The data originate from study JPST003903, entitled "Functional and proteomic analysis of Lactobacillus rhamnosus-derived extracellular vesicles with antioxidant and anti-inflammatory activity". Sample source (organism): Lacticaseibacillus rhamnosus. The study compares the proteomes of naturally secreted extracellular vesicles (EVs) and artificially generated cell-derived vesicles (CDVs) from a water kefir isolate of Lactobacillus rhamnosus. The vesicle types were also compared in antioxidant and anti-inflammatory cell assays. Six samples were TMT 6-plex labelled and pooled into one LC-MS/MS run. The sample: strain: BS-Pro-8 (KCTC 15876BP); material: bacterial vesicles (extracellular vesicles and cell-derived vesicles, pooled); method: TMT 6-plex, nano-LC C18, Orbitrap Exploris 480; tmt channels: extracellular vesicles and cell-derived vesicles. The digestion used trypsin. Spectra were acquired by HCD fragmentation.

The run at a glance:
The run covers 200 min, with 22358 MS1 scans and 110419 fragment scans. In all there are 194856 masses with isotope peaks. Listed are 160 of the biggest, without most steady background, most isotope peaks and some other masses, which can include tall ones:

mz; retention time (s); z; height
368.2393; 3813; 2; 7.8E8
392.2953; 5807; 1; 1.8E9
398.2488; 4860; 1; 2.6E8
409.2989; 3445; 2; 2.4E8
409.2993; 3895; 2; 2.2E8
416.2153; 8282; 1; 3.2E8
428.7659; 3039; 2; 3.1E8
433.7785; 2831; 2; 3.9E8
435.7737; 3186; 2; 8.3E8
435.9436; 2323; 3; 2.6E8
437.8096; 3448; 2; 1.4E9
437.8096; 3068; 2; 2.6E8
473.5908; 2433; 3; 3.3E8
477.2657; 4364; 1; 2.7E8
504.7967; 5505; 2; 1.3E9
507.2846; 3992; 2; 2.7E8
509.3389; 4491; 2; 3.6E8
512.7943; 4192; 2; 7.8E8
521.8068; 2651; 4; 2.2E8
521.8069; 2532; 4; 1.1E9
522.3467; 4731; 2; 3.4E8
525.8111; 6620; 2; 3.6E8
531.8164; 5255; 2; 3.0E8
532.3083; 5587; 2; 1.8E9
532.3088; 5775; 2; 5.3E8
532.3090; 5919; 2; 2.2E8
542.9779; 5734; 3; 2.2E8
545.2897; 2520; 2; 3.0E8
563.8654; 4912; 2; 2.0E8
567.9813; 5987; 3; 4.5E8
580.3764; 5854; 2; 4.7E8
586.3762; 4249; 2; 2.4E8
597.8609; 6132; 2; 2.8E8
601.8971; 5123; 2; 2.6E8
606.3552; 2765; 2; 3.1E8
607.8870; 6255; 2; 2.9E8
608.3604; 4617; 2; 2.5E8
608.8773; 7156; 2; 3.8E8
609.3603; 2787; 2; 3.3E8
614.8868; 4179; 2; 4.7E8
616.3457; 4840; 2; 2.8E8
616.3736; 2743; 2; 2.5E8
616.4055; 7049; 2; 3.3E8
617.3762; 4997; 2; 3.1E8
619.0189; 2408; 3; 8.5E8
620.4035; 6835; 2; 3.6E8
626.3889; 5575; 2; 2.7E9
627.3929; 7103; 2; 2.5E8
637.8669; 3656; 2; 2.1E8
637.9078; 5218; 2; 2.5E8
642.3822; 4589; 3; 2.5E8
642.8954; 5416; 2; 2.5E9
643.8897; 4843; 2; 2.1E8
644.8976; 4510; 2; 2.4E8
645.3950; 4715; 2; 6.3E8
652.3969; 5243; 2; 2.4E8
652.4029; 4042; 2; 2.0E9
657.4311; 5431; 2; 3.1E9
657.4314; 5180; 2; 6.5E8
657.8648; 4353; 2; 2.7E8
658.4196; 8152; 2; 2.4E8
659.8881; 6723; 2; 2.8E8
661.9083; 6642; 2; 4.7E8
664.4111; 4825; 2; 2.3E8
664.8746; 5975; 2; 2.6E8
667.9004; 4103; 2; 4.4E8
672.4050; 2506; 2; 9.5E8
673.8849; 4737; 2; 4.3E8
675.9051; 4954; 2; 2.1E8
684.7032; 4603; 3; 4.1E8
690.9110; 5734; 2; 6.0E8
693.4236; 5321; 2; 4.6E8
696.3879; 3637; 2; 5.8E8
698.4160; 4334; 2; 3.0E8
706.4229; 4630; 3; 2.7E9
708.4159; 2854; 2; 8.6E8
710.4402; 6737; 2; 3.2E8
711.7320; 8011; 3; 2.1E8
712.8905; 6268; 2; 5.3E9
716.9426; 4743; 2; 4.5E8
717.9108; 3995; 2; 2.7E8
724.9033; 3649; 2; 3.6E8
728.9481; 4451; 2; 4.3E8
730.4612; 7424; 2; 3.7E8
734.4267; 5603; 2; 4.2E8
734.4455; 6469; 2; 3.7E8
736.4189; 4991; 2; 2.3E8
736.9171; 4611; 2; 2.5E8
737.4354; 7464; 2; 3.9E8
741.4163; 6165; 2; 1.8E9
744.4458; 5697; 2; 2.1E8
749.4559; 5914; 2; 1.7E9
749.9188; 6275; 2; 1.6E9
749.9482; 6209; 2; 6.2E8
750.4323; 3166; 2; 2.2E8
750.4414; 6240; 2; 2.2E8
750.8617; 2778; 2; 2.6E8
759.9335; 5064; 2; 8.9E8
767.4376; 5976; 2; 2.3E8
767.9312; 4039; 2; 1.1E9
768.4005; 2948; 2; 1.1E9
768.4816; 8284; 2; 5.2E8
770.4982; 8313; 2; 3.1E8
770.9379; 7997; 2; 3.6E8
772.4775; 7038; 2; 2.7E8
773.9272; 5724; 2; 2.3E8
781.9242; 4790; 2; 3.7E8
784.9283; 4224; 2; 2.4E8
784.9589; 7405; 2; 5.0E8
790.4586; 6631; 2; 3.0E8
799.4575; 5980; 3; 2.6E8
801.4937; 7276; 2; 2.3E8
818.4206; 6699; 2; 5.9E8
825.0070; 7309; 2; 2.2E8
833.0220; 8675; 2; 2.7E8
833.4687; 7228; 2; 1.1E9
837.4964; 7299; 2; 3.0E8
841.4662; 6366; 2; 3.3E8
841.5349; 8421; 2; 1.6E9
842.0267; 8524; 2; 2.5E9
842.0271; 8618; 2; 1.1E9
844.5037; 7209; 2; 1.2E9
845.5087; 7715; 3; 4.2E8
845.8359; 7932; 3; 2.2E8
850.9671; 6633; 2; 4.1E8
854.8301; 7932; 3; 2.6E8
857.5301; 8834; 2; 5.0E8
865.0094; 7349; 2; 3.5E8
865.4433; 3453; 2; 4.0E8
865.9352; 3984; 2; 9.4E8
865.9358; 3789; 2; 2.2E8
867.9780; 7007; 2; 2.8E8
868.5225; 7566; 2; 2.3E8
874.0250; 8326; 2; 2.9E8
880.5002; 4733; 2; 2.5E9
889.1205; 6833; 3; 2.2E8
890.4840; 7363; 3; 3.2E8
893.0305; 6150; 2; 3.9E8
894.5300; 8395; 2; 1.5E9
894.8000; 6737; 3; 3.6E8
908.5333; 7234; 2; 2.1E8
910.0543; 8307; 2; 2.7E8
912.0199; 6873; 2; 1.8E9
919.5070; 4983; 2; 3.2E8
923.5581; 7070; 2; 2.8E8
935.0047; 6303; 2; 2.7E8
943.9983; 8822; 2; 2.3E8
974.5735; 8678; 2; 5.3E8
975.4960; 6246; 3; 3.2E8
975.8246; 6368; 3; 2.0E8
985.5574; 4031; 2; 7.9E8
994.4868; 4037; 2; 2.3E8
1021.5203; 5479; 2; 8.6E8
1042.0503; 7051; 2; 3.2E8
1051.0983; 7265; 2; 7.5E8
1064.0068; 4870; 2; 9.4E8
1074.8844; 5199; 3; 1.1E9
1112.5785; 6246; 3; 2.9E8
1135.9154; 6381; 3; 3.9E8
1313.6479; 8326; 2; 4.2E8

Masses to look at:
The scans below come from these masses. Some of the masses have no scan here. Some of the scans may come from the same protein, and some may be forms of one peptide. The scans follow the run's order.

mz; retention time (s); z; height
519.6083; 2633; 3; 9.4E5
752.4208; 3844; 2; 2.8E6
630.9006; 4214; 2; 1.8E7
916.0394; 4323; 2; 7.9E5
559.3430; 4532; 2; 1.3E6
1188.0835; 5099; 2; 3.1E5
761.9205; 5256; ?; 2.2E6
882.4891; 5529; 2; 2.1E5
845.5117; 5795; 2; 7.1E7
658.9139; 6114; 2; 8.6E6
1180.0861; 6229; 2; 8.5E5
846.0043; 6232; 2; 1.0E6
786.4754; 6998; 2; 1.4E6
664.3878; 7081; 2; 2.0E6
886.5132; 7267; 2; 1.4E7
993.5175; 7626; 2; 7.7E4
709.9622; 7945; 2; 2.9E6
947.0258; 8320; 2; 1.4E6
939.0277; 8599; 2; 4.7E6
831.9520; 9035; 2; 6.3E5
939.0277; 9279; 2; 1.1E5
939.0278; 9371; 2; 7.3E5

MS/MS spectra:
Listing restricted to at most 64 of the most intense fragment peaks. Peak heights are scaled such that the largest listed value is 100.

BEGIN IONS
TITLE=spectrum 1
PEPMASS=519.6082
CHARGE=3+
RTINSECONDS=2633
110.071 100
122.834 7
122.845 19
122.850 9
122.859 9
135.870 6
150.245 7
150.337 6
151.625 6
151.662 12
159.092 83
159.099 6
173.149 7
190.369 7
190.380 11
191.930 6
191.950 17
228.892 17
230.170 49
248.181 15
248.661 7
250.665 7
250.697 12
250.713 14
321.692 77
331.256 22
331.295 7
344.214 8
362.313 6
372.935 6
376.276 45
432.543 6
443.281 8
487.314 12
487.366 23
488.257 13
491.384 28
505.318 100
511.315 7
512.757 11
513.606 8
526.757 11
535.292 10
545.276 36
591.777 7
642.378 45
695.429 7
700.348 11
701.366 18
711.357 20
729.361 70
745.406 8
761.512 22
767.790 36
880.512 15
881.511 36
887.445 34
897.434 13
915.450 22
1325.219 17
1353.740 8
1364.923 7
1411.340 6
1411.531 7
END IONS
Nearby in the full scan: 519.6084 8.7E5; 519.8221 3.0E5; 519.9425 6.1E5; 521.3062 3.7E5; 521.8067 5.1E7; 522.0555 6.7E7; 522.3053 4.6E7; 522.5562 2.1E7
Peak labels: 376.276 (y1), 505.318 (y2), 642.378 (y3), 321.692 (y3²⁺), 488.257 (b2), 545.276 (b3), 729.361 (b5), 526.757 (b7²⁺), 711.357 (b5-H2O), 897.434 (b6-H2O), 701.366 (a5), 513.606 (prec-H2O³⁺), 110.071 (Imm-H), 159.092 (Imm-W), 230.170 (intact tag)
Top candidate: (tmt)-EEGPSWHEK(tmt)
Probability: 99%
Lower-ranked matches: -

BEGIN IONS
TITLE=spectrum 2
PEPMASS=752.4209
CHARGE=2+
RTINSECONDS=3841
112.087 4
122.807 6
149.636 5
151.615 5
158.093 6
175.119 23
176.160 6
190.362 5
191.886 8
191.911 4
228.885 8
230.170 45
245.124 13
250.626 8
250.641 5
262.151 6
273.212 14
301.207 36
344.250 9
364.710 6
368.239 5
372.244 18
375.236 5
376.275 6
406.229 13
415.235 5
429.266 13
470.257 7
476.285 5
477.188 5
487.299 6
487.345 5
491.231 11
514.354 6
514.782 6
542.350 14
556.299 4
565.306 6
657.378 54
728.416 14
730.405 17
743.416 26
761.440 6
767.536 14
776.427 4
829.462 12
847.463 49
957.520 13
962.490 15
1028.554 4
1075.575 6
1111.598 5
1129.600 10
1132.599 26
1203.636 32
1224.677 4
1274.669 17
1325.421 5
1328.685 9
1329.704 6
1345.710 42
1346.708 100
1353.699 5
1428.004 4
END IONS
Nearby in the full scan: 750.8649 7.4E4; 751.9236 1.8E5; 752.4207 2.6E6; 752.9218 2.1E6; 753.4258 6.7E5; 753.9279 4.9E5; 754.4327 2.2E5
Peak labels: 175.119 (y1), 262.151 (y2), 375.236 (y3), 476.285 (y4), 776.427 (y7), 847.463 (y8), 962.490 (y9), 1075.575 (y10), 1132.599 (y11), 1203.636 (y12), 301.207 (b1), 372.244 (b2), 429.266 (b3), 542.350 (b4), 657.378 (b5), 728.416 (b6), 829.462 (b7), 957.520 (b8), 1028.554 (b9), 1129.600 (b10), 158.093 (y1-NH3), 245.124 (y2-NH3), 1111.598 (b10-H2O), 1224.677 (b11-H2O), 273.212 (a1), 344.250 (a2), 514.354 (a4), 743.416 (prec-H2O²⁺), 112.087 (Imm-R-NH3), 230.170 (intact tag)
Top candidate: (tmt)-AAGIDATQATISR
Probability: 99%
Lower-ranked matches: -

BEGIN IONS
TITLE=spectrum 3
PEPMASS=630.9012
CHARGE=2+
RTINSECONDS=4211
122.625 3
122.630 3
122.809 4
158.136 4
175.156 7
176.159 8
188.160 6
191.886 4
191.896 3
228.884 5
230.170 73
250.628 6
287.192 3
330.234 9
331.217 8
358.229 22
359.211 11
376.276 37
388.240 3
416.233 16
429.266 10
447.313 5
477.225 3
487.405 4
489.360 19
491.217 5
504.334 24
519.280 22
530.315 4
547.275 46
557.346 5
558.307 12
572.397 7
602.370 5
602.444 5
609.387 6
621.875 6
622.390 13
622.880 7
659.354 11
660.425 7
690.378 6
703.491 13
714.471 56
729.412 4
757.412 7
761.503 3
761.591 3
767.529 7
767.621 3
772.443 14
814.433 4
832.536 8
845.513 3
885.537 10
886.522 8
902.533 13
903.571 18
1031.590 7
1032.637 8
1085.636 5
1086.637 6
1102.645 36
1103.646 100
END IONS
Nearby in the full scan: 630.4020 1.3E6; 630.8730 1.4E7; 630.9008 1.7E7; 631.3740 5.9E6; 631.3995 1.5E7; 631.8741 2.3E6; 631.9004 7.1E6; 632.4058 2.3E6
Peak labels: 376.276 (y1), 489.360 (y2), 602.444 (y3), 703.491 (y4), 832.536 (y5), 903.571 (y6), 358.229 (b1), 429.266 (b2), 558.307 (b3), 659.354 (b4), 772.443 (b5), 330.234 (a1), 530.315 (a3), 622.390 (prec-NH3²⁺), 230.170 (intact tag)
Top candidate: (tmt)-QAETILK(tmt)
Probability: 50%
Lower-ranked matches: (tmt)-QAETIIK(tmt), 50%
Probable co-eluting peptide: (tmt)-EGMPIGAK(tmt) (2+), giving 416.233 (b2), 447.313 (y2), 504.334 (y3), 547.275 (b3), 714.471 (y5), 757.412 (b5), 814.433 (b6), 845.513 (y6), 902.533 (y7)

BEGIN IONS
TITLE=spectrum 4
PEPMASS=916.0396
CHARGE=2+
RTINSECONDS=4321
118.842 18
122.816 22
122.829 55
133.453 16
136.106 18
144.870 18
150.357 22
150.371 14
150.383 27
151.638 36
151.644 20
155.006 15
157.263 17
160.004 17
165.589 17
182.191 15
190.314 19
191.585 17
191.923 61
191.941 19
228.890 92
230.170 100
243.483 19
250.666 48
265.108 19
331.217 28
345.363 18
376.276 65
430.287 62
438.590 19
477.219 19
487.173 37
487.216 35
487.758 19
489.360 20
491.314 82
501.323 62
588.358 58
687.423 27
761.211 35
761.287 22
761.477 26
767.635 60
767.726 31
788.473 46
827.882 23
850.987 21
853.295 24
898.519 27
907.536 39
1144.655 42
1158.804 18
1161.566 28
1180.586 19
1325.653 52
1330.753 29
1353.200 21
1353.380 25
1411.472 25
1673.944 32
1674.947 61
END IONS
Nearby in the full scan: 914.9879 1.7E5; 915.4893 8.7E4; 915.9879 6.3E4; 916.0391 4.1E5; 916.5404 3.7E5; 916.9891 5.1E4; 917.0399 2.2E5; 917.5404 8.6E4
Peak labels: 376.276 (y1), 489.360 (y2), 761.477 (y5), 1144.655 (y9), 1330.753 (y11), 331.217 (b1), 430.287 (b2), 501.323 (b3), 588.358 (b4), 687.423 (b5), 788.473 (b6), 898.519 (b7-H2O), 230.170 (intact tag)
Top candidate: (tmt)-TVASVTQPGGSQIK(tmt)
Probability: 99%
Lower-ranked matches: -

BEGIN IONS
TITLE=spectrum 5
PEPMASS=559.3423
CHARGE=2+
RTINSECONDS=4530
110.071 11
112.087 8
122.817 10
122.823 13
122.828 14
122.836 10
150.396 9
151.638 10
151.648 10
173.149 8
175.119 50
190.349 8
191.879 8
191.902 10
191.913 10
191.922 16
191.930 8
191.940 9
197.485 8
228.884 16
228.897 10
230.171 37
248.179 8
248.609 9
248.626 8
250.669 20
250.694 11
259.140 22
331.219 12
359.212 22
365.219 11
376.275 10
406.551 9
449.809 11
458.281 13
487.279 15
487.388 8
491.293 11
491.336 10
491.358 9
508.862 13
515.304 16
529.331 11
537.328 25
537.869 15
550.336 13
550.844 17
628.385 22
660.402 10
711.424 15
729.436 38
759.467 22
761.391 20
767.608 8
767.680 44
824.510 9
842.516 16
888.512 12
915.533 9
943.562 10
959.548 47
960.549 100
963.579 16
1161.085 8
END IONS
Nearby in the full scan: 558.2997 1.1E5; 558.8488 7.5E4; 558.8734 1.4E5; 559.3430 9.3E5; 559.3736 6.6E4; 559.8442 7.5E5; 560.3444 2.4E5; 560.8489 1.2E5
Peak labels: 175.119 (y1), 660.402 (y6), 759.467 (y7), 359.212 (b1), 458.281 (b2), 515.304 (b3), 628.385 (b4), 729.436 (b5), 842.516 (b6), 943.562 (b7), 259.140 (y2-NH3), 711.424 (b5-H2O), 824.510 (b6-H2O), 331.219 (a1), 550.336 (prec-H2O²⁺), 112.087 (Imm-R-NH3), 230.171 (intact tag)
Top candidate: (tmt)-EVGLTITR
Probability: 99%
Lower-ranked matches: -

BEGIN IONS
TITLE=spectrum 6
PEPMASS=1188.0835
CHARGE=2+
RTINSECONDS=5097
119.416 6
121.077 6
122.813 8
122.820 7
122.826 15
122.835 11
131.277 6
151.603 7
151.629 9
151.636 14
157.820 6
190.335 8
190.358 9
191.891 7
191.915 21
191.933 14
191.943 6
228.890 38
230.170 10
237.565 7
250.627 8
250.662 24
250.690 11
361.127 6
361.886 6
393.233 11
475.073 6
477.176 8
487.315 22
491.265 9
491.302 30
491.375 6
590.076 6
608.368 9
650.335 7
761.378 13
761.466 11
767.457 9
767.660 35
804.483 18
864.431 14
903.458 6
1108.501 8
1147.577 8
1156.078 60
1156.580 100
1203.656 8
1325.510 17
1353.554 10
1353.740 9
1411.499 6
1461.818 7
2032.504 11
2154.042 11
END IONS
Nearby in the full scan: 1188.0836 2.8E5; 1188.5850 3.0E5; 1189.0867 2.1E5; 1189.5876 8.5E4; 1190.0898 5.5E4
Peak labels: 608.368 (y3), 804.483 (y5), 393.233 (b1), 650.335 (b3), 864.431 (b5), 1108.501 (b7), 1203.656 (y10-CH4SO), 1156.078 (prec-CH4SO²⁺), 230.170 (intact tag), 1156.580 (prec-CH4SO²⁺ 13C)
Top candidate: (tmt)-YQEVDEDAGTSM(ox)PVTMK(tmt)
Probability: 90%
Lower-ranked matches: -

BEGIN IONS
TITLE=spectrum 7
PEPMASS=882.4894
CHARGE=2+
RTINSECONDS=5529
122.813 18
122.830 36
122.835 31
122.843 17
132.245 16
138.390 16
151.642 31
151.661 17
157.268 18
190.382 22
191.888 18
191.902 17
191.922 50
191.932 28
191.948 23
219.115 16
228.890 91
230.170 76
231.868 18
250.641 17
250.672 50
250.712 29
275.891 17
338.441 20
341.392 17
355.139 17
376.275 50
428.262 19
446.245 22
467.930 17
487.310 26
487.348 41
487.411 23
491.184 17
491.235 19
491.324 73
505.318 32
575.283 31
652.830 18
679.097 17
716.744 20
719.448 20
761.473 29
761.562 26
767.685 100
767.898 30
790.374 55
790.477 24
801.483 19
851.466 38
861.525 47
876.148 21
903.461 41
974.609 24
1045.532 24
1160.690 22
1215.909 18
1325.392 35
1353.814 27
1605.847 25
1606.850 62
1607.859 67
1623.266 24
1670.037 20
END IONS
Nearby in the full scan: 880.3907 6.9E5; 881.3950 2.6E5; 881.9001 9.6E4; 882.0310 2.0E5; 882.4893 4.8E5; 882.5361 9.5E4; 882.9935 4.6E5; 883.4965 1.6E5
Peak labels: 376.275 (y1), 505.318 (y2), 719.448 (y4), 790.477 (y5), 861.525 (y6), 974.609 (y7), 446.245 (b2), 575.283 (b3), 790.374 (b5), 903.461 (b6), 1045.532 (b8), 487.310 (y2-H2O), 230.170 (intact tag)
Top candidate: (tmt)-SEESQIAATIEK(tmt)
Probability: 90%
Lower-ranked matches: -

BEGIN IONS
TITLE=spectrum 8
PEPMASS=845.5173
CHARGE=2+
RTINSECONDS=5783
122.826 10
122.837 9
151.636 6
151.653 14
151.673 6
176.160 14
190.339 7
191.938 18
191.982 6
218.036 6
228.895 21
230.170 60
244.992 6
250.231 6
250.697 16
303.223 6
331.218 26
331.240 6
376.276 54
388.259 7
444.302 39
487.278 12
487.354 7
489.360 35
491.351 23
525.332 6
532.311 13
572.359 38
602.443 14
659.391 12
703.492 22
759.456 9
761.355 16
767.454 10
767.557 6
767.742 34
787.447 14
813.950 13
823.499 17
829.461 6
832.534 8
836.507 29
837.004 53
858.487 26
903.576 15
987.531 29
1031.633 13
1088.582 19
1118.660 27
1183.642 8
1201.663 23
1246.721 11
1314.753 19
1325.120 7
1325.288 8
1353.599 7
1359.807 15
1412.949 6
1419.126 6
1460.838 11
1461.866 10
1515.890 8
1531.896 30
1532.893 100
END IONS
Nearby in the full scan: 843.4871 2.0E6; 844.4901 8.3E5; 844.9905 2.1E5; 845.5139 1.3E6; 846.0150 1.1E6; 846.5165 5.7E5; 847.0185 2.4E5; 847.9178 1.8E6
Peak labels: 376.276 (y1), 489.360 (y2), 602.443 (y3), 703.492 (y4), 832.534 (y5), 903.576 (y6), 1031.633 (y7), 1118.660 (y8), 1246.721 (y9), 1359.807 (y10), 331.218 (b1), 444.302 (b2), 572.359 (b3), 659.391 (b4), 787.447 (b5), 858.487 (b6), 987.531 (b7), 1088.582 (b8), 1201.663 (b9), 1314.753 (b10), 1183.642 (b9-H2O), 303.223 (a1), 759.456 (a5), 836.507 (prec-H2O²⁺), 837.004 (prec-NH3²⁺), 230.170 (intact tag)
Top candidate: (tmt)-TLQSQAETIIK(tmt)
Probability: 99%
Lower-ranked matches: -

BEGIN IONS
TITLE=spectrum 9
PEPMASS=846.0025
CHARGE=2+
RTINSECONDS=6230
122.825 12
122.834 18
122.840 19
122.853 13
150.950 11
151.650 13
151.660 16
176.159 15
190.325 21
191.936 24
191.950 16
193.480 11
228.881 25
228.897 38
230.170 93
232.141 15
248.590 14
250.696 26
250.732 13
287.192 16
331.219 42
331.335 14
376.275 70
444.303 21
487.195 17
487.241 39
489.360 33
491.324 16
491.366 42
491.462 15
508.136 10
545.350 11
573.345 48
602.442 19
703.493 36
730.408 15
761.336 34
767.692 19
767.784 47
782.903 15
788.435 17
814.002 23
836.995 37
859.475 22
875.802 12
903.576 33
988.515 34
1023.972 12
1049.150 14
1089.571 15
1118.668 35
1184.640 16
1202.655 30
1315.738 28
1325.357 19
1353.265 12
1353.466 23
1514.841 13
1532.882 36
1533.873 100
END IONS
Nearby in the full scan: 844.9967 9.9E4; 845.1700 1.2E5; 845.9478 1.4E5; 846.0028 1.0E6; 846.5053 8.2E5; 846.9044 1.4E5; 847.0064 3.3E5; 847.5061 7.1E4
Compared with scan 8, the neutral mass is about 0.97 Da heavier. The peaks in common include scan 8's b1, b2, y1, y2, y3, y4, y6 and y8. Moved by the same mass: that scan's b5 to 788.435, b6 to 859.475, b7 to 988.515, b8 to 1089.571, b9 to 1202.655.
Peak labels: 376.275 (y1), 489.360 (y2), 602.442 (y3), 703.493 (y4), 903.576 (y6), 1118.668 (y8), 331.219 (b1), 444.303 (b2), 573.345 (b3), 788.435 (b5), 859.475 (b6), 988.515 (b7), 1089.571 (b8), 1202.655 (b9), 1315.738 (b10), 1184.640 (b9-H2O), 545.350 (a3), 836.995 (prec-H2O²⁺), 230.170 (intact tag)
Top candidate: (tmt)-TLQ(deam)SQAETIIK(tmt)
Probability: 99%
Lower-ranked matches: -

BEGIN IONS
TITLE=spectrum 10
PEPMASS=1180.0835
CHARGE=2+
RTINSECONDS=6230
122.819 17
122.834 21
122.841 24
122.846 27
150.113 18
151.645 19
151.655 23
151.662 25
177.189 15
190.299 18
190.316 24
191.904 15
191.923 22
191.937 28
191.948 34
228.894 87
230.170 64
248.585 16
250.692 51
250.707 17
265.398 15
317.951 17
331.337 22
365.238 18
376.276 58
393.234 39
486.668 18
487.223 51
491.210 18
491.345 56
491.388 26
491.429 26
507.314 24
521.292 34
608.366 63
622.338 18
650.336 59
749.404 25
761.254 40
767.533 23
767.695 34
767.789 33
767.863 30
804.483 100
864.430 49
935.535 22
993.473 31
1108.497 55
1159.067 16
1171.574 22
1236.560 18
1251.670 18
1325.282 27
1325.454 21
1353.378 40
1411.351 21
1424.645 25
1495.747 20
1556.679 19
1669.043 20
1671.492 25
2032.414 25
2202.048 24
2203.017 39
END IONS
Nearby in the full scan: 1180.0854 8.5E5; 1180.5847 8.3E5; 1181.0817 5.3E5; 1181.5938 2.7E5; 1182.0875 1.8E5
Against scan 6, the neutral mass is about 16.00 Da lighter. Recurring here: that scan's b1, b3, b5, b7, y3 and y5.
Peak labels: 376.276 (y1), 507.314 (y2), 608.366 (y3), 804.483 (y5), 935.535 (y6), 1251.670 (y10), 1495.747 (y12), 393.234 (b1), 521.292 (b2), 650.336 (b3), 749.404 (b4), 864.430 (b5), 993.473 (b6), 1108.497 (b7), 1236.560 (b9), 1424.645 (b11), 365.238 (a1), 622.338 (a3), 1171.574 (prec-NH3²⁺), 230.170 (intact tag)
Top candidate: (tmt)-YQEVDEDAGTSMPVTMK(tmt)
Probability: 99%
Lower-ranked matches: -

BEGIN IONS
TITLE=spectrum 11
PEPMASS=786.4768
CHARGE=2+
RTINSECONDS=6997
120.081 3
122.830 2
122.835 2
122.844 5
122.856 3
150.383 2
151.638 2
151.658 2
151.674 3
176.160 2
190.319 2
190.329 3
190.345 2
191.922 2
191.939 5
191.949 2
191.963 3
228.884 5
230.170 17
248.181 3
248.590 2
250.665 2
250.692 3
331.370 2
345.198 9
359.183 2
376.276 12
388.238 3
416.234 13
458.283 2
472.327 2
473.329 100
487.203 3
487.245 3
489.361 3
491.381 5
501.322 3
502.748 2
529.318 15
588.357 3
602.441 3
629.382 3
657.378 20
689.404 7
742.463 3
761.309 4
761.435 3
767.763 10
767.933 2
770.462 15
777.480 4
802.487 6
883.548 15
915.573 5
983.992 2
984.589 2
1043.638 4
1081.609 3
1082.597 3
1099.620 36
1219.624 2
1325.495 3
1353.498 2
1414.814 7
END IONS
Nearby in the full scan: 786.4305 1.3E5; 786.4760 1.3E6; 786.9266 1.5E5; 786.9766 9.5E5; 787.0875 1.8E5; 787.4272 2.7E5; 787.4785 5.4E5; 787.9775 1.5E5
Peak labels: 376.276 (y1), 473.329 (y2), 588.357 (y3), 689.404 (y4), 802.487 (y5), 915.573 (y6), 1043.638 (y7), 345.198 (b1), 416.234 (b2), 529.318 (b3), 657.378 (b4), 770.462 (b5), 883.548 (b6), 984.589 (b7), 1099.620 (b8), 1081.609 (b8-H2O), 1082.597 (b8-NH3), 388.238 (a2), 501.322 (a3), 629.382 (a4), 742.463 (a5), 230.170 (intact tag)
Top candidate: (tmt)-DAIQLITDPK(tmt)
Probability: 99%
Lower-ranked matches: -

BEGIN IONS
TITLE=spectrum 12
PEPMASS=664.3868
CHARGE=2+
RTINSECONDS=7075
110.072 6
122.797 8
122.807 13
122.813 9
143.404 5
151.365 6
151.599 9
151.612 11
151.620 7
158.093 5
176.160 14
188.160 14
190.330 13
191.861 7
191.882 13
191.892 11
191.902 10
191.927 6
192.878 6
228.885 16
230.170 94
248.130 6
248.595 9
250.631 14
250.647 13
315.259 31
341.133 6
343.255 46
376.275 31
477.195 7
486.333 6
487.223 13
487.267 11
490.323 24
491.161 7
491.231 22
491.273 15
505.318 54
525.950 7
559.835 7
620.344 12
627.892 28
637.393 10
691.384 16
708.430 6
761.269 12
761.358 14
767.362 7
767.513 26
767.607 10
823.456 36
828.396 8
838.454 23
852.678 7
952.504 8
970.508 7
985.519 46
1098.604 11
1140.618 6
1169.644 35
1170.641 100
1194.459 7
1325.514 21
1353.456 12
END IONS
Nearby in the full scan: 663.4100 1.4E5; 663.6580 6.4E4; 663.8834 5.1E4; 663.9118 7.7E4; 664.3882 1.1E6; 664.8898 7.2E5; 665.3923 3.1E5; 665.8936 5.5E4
Peak labels: 376.275 (y1), 505.318 (y2), 620.344 (y3), 691.384 (y4), 838.454 (y5), 985.519 (y6), 343.255 (b1), 490.323 (b2), 637.393 (b3), 708.430 (b4), 823.456 (b5), 952.504 (b6), 315.259 (a1), 230.170 (intact tag)
Top candidate: (tmt)-LFFADEK(tmt)
Probability: 99%
Lower-ranked matches: -

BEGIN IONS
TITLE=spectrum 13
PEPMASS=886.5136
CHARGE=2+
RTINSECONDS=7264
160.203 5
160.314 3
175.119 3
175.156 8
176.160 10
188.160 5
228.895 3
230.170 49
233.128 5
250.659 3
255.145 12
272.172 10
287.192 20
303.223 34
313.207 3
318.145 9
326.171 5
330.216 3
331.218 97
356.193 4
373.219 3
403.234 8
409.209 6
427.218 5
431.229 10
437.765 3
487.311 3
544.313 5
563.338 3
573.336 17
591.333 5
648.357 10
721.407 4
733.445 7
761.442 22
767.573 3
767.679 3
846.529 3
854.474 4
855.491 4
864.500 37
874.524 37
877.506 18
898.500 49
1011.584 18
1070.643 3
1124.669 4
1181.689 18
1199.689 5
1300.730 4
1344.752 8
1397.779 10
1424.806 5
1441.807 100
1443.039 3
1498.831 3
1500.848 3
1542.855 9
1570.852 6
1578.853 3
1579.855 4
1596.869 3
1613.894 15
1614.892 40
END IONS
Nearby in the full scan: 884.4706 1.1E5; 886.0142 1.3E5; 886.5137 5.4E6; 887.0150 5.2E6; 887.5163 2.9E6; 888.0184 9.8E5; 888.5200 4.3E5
Peak labels: 175.119 (y1), 272.172 (y2), 373.219 (y3), 573.336 (y5), 898.500 (y8), 1011.584 (y9), 1124.669 (y10), 1181.689 (y11), 1344.752 (y12), 1441.807 (y13), 721.407 (y13²⁺), 331.218 (b1), 591.333 (b3), 648.357 (b4), 761.442 (b5), 874.524 (b6), 1070.643 (b8), 1199.689 (b9), 1300.730 (b10), 1500.848 (b12), 255.145 (y2-NH3), 356.193 (y3-NH3), 303.223 (a1), 563.338 (a3), 733.445 (a5), 846.529 (a6), 877.506 (prec-H2O²⁺), 318.145 (PYG internal), 326.171 (PVE internal), 427.218 (PVET internal), 431.229 (PYGI internal), 544.313 (PYGII internal), 230.170 (intact tag)
Top candidate: (tmt)-TPYGIIPVETVTPR
Probability: 99%
Lower-ranked matches: -

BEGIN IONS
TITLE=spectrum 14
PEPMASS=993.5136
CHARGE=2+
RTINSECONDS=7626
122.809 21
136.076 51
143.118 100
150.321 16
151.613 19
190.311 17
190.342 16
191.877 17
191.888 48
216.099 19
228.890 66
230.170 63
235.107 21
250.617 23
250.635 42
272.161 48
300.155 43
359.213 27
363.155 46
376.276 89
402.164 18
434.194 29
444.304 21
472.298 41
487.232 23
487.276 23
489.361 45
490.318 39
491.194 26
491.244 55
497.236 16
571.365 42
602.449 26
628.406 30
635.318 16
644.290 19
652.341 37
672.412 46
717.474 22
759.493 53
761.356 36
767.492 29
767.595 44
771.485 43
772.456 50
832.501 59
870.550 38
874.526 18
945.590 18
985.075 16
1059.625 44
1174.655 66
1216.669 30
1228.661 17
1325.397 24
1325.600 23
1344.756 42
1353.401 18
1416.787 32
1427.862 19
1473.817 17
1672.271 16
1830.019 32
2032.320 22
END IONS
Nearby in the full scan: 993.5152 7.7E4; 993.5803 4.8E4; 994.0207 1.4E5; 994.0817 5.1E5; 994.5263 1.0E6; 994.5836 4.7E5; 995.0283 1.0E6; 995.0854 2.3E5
Peak labels: -
Top candidate: none found

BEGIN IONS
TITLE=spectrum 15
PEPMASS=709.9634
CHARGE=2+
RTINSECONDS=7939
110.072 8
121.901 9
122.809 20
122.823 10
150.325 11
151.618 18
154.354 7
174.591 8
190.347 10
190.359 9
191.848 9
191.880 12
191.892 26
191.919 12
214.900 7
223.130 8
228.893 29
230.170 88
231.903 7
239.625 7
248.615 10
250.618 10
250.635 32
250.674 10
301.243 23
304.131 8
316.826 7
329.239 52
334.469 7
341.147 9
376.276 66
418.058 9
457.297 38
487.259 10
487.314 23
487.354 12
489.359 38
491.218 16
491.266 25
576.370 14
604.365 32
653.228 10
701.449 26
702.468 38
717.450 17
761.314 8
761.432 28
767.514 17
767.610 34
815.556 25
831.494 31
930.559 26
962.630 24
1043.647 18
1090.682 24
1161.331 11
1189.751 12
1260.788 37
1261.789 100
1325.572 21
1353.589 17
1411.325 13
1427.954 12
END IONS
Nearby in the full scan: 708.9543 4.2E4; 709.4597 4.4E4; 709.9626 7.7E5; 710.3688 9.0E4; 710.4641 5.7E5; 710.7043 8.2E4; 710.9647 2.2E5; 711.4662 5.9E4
Peak labels: 376.276 (y1), 489.359 (y2), 702.468 (y4), 815.556 (y5), 962.630 (y6), 1090.682 (y7), 329.239 (b1), 457.297 (b2), 604.365 (b3), 717.450 (b4), 831.494 (b5), 930.559 (b6), 1043.647 (b7), 301.243 (a1), 576.370 (a3), 701.449 (prec-NH3²⁺), 230.170 (intact tag)
Top candidate: (tmt)-VQFLNVIK(tmt)
Probability: 99%
Lower-ranked matches: -

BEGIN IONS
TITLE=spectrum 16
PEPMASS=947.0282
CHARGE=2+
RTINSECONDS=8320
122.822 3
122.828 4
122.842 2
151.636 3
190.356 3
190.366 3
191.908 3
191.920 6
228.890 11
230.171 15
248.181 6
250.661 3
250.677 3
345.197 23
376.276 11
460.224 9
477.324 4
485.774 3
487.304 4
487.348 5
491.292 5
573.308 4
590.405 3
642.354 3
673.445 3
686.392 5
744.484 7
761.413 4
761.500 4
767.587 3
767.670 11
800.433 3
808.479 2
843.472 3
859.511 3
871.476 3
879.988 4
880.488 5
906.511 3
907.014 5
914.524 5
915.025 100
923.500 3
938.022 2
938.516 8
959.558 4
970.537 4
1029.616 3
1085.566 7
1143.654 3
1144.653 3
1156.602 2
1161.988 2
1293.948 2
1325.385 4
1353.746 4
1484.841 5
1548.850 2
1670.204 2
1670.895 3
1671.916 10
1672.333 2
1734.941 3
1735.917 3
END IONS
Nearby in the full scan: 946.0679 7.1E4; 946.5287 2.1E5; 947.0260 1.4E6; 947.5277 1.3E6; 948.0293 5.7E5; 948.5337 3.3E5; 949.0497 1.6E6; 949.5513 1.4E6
Peak labels: 376.276 (y1), 477.324 (y2), 590.405 (y3), 808.479 (y5), 923.500 (y6), 1548.850 (y12), 345.197 (b1), 460.224 (b2), 573.308 (b3), 686.392 (b4), 800.433 (b5), 871.476 (b6), 970.537 (b7), 1085.566 (b8), 1156.602 (b9), 673.445 (y4-CH4SO), 744.484 (y5-CH4SO), 859.511 (y6-CH4SO), 1029.616 (y8-CH4SO), 1143.654 (y9-CH4SO), 843.472 (a6), 915.025 (prec-CH4SO²⁺), 938.022 (prec-H2O²⁺), 938.516 (prec-NH3²⁺), 230.171 (intact tag), 1144.653 (y9-CH4SO 13C)
Top candidate: (tmt)-N(deam)DLLNAVDAM(ox)LTK(tmt)
Probability: 99%
Lower-ranked matches: -

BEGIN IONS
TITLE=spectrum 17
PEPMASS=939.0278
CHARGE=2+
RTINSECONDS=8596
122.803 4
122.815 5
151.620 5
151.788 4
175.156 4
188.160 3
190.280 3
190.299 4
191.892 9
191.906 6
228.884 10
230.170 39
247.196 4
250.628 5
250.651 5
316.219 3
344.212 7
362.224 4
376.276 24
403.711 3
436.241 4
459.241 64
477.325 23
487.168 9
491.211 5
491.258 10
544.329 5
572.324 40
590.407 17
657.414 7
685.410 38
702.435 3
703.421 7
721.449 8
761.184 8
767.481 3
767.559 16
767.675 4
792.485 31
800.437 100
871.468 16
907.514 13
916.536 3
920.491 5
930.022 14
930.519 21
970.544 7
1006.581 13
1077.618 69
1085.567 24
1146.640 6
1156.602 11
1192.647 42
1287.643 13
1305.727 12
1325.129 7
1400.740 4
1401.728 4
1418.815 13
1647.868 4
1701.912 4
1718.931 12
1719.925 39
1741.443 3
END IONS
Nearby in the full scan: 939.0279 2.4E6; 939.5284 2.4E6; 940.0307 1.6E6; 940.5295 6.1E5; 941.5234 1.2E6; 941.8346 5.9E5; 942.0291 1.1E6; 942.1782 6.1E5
Against scan 16, this peptide measures about 16.00 Da lighter. Recurring here: scan 16's b5, b6, b7, b8, b9, y1, y2 and y3. Moved by the same mass: scan 16's y5 to 792.485, y6 to 907.514.
Peak labels: 376.276 (y1), 477.325 (y2), 590.407 (y3), 721.449 (y4), 792.485 (y5), 907.514 (y6), 1006.581 (y7), 1077.618 (y8), 1192.647 (y9), 1305.727 (y10), 1418.815 (y11), 344.212 (b1), 459.241 (b2), 572.324 (b3), 685.410 (b4), 800.437 (b5), 871.468 (b6), 970.544 (b7), 1085.567 (b8), 1156.602 (b9), 1287.643 (b10), 1400.740 (b11), 316.219 (a1), 544.329 (a3), 657.414 (a4), 930.022 (prec-H2O²⁺), 930.519 (prec-NH3²⁺), 230.170 (intact tag)
Top candidate: (tmt)-NDLLN(deam)AVDAMLTK(tmt)
Probability: 99%
Lower-ranked matches: -

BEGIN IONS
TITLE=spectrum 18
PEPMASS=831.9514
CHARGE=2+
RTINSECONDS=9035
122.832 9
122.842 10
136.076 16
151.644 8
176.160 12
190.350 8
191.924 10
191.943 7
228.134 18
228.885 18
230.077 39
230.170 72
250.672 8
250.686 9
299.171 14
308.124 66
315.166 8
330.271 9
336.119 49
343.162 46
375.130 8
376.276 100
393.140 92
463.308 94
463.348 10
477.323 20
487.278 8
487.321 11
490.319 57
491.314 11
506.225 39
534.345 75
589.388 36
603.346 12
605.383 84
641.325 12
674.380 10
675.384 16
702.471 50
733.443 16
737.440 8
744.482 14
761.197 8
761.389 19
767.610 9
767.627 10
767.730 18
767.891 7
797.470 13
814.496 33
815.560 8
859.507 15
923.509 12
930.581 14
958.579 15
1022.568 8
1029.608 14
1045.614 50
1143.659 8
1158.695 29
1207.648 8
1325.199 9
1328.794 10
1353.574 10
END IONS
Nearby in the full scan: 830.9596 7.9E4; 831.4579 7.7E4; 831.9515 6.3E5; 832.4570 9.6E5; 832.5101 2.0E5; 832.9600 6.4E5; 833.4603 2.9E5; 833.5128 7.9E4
Relative to scan 16, this peptide measures about 230.15 Da lighter. The peaks in common include that scan's y1, y2 and y6. Shifted by that mass: that scan's b2 to 230.077, b3 to 343.162, b6 to 641.325.
Peak labels: 376.276 (y1), 477.323 (y2), 737.440 (y4), 923.509 (y6), 1022.568 (y7), 1207.648 (y9), 230.077 (b2), 343.162 (b3), 641.325 (b6), 744.482 (y5-CH4SO), 859.507 (y6-CH4SO), 958.579 (y7-CH4SO), 1029.608 (y8-CH4SO), 1143.659 (y9-CH4SO), 315.166 (a3), 230.170 (intact tag)
Top candidate: NDLLNAVDAM(ox)LTK(tmt)
Probability: 99%
Lower-ranked matches: -

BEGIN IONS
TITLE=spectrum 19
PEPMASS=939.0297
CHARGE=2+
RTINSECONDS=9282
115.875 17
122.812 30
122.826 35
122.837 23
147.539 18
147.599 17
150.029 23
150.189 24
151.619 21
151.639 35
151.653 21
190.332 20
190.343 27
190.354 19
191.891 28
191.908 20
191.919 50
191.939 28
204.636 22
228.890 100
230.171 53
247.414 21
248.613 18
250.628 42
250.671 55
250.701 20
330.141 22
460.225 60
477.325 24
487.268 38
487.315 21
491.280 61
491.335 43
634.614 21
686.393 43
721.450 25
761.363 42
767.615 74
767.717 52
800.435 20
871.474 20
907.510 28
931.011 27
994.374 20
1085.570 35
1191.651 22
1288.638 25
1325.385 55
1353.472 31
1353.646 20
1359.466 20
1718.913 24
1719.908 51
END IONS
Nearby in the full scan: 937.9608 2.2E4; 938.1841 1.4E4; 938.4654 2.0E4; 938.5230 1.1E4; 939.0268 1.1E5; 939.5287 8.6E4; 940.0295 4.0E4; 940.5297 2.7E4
Same precursor as scan 17, but 11 min later. A modification may sit on another residue here, which would move the fragments between the two sites. Recurring here: scan 17's b5, b6, b8, y2, y4 and y6.
Peak labels: 477.325 (y2), 721.450 (y4), 907.510 (y6), 460.225 (b2), 686.393 (b4), 800.435 (b5), 871.474 (b6), 1085.570 (b8), 230.171 (intact tag)
Top candidate: (tmt)-N(deam)DLLNAVDAMLTK(tmt)
Probability: 95%
Lower-ranked matches: -

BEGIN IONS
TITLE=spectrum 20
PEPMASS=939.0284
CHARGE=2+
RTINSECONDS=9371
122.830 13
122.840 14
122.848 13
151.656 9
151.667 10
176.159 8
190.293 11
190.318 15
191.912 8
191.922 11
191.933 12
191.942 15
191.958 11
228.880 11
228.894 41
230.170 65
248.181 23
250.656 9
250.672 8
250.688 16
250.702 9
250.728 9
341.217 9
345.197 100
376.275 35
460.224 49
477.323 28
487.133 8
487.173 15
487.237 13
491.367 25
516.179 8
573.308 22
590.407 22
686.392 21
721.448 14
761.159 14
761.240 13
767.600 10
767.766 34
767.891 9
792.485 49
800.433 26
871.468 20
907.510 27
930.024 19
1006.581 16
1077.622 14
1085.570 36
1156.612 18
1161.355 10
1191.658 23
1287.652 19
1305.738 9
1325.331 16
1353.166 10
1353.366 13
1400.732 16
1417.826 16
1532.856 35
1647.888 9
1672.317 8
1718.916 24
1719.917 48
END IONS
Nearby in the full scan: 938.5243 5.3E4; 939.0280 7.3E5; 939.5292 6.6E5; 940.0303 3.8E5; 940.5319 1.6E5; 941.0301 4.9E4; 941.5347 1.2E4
Same precursor as scan 17, but 13 min later. A modification may sit on another residue here, which would move the fragments between the two sites. The peaks in common include scan 17's y1, y2, y3, y4, y5, y6, y7 and y8.
Peak labels: 376.275 (y1), 477.323 (y2), 590.407 (y3), 721.448 (y4), 792.485 (y5), 907.510 (y6), 1006.581 (y7), 1077.622 (y8), 1191.658 (y9), 1417.826 (y11), 1532.856 (y12), 345.197 (b1), 460.224 (b2), 573.308 (b3), 686.392 (b4), 800.433 (b5), 871.468 (b6), 1085.570 (b8), 1156.612 (b9), 1287.652 (b10), 1400.732 (b11), 930.024 (prec-H2O²⁺), 341.217 (LLN internal), 230.170 (intact tag)
Top candidate: (tmt)-N(deam)DLLNAVDAMLTK(tmt)
Probability: 99%
Lower-ranked matches: -

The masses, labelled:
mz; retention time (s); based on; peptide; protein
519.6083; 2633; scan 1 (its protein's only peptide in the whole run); (tmt)-EEGPSWHEK(tmt); mraY (rests on one peptide)
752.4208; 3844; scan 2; (tmt)-AAGIDATQATISR; argR
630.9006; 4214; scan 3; (tmt)-QAETILK(tmt) (I or L uncertain); ABC transporter substrate-binding protein (A0A0E3CQZ4)
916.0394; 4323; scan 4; (tmt)-TVASVTQPGGSQIK(tmt); MMPL family transporter (A0AAP8LWB7)
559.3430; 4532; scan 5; (tmt)-EVGLTITR; argR
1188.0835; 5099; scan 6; (tmt)-YQEVDEDAGTSM(ox)PVTMK(tmt); DUF1934 domain-containing protein (A0A0E3CP94)
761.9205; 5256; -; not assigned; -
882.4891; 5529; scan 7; (tmt)-SEESQIAATIEK(tmt); MMPL family transporter (A0AAP8LWB7)
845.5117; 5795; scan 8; (tmt)-TLQSQAETIIK(tmt); ABC transporter substrate-binding protein (A0A0E3CQZ4)
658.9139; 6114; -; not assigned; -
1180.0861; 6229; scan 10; (tmt)-YQEVDEDAGTSMPVTMK(tmt); DUF1934 domain-containing protein (A0A0E3CP94)
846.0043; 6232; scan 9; (tmt)-TLQ(deam)SQAETIIK(tmt); ABC transporter substrate-binding protein (A0A0E3CQZ4)
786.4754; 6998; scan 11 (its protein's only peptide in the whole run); (tmt)-DAIQLITDPK(tmt); proA (rests on one peptide)
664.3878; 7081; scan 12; (tmt)-LFFADEK(tmt); DUF1934 domain-containing protein (A0A0E3CP94)
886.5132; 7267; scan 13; (tmt)-TPYGIIPVETVTPR; DUF1934 domain-containing protein (A0A0E3CP94)
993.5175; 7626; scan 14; not assigned; -
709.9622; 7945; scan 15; (tmt)-VQFLNVIK(tmt); argR
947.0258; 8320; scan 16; (tmt)-N(deam)DLLNAVDAM(ox)LTK(tmt); ABC transporter substrate-binding protein (A0A0E3CQZ4)
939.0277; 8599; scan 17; (tmt)-NDLLN(deam)AVDAMLTK(tmt); ABC transporter substrate-binding protein (A0A0E3CQZ4)
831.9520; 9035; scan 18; NDLLNAVDAM(ox)LTK(tmt); ABC transporter substrate-binding protein (A0A0E3CQZ4)
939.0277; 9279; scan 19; (tmt)-N(deam)DLLNAVDAMLTK(tmt); ABC transporter substrate-binding protein (A0A0E3CQZ4)
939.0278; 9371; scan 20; (tmt)-N(deam)DLLNAVDAMLTK(tmt); ABC transporter substrate-binding protein (A0A0E3CQZ4)

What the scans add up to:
- Scans 2, 5 and 15: 3 peptides of Arginine repressor (argR, A0A508Z2P0). These scans cover residues 31-43 and 82-97 of its 151 residues.
- Scans 3, 8, 9, 16, 17, 18, 19 and 20: 3 peptides of ABC transporter substrate-binding protein (CYJ91_04450, A0A0E3CQZ4). These scans cover residues 402-414 and 424-434 of its 437 residues.
- Scans 4 and 7: 2 peptides of MMPL family transporter (CYJ91_06095, A0AAP8LWB7). These scans cover residues 44-55 and 450-463 of its 1082 residues.
- Scans 6, 10, 12 and 13: 3 peptides of DUF1934 domain-containing protein (BWR10_12445, A0A0E3CP94). These scans cover residues 45-61, 83-89 and 97-110 of its 148 residues.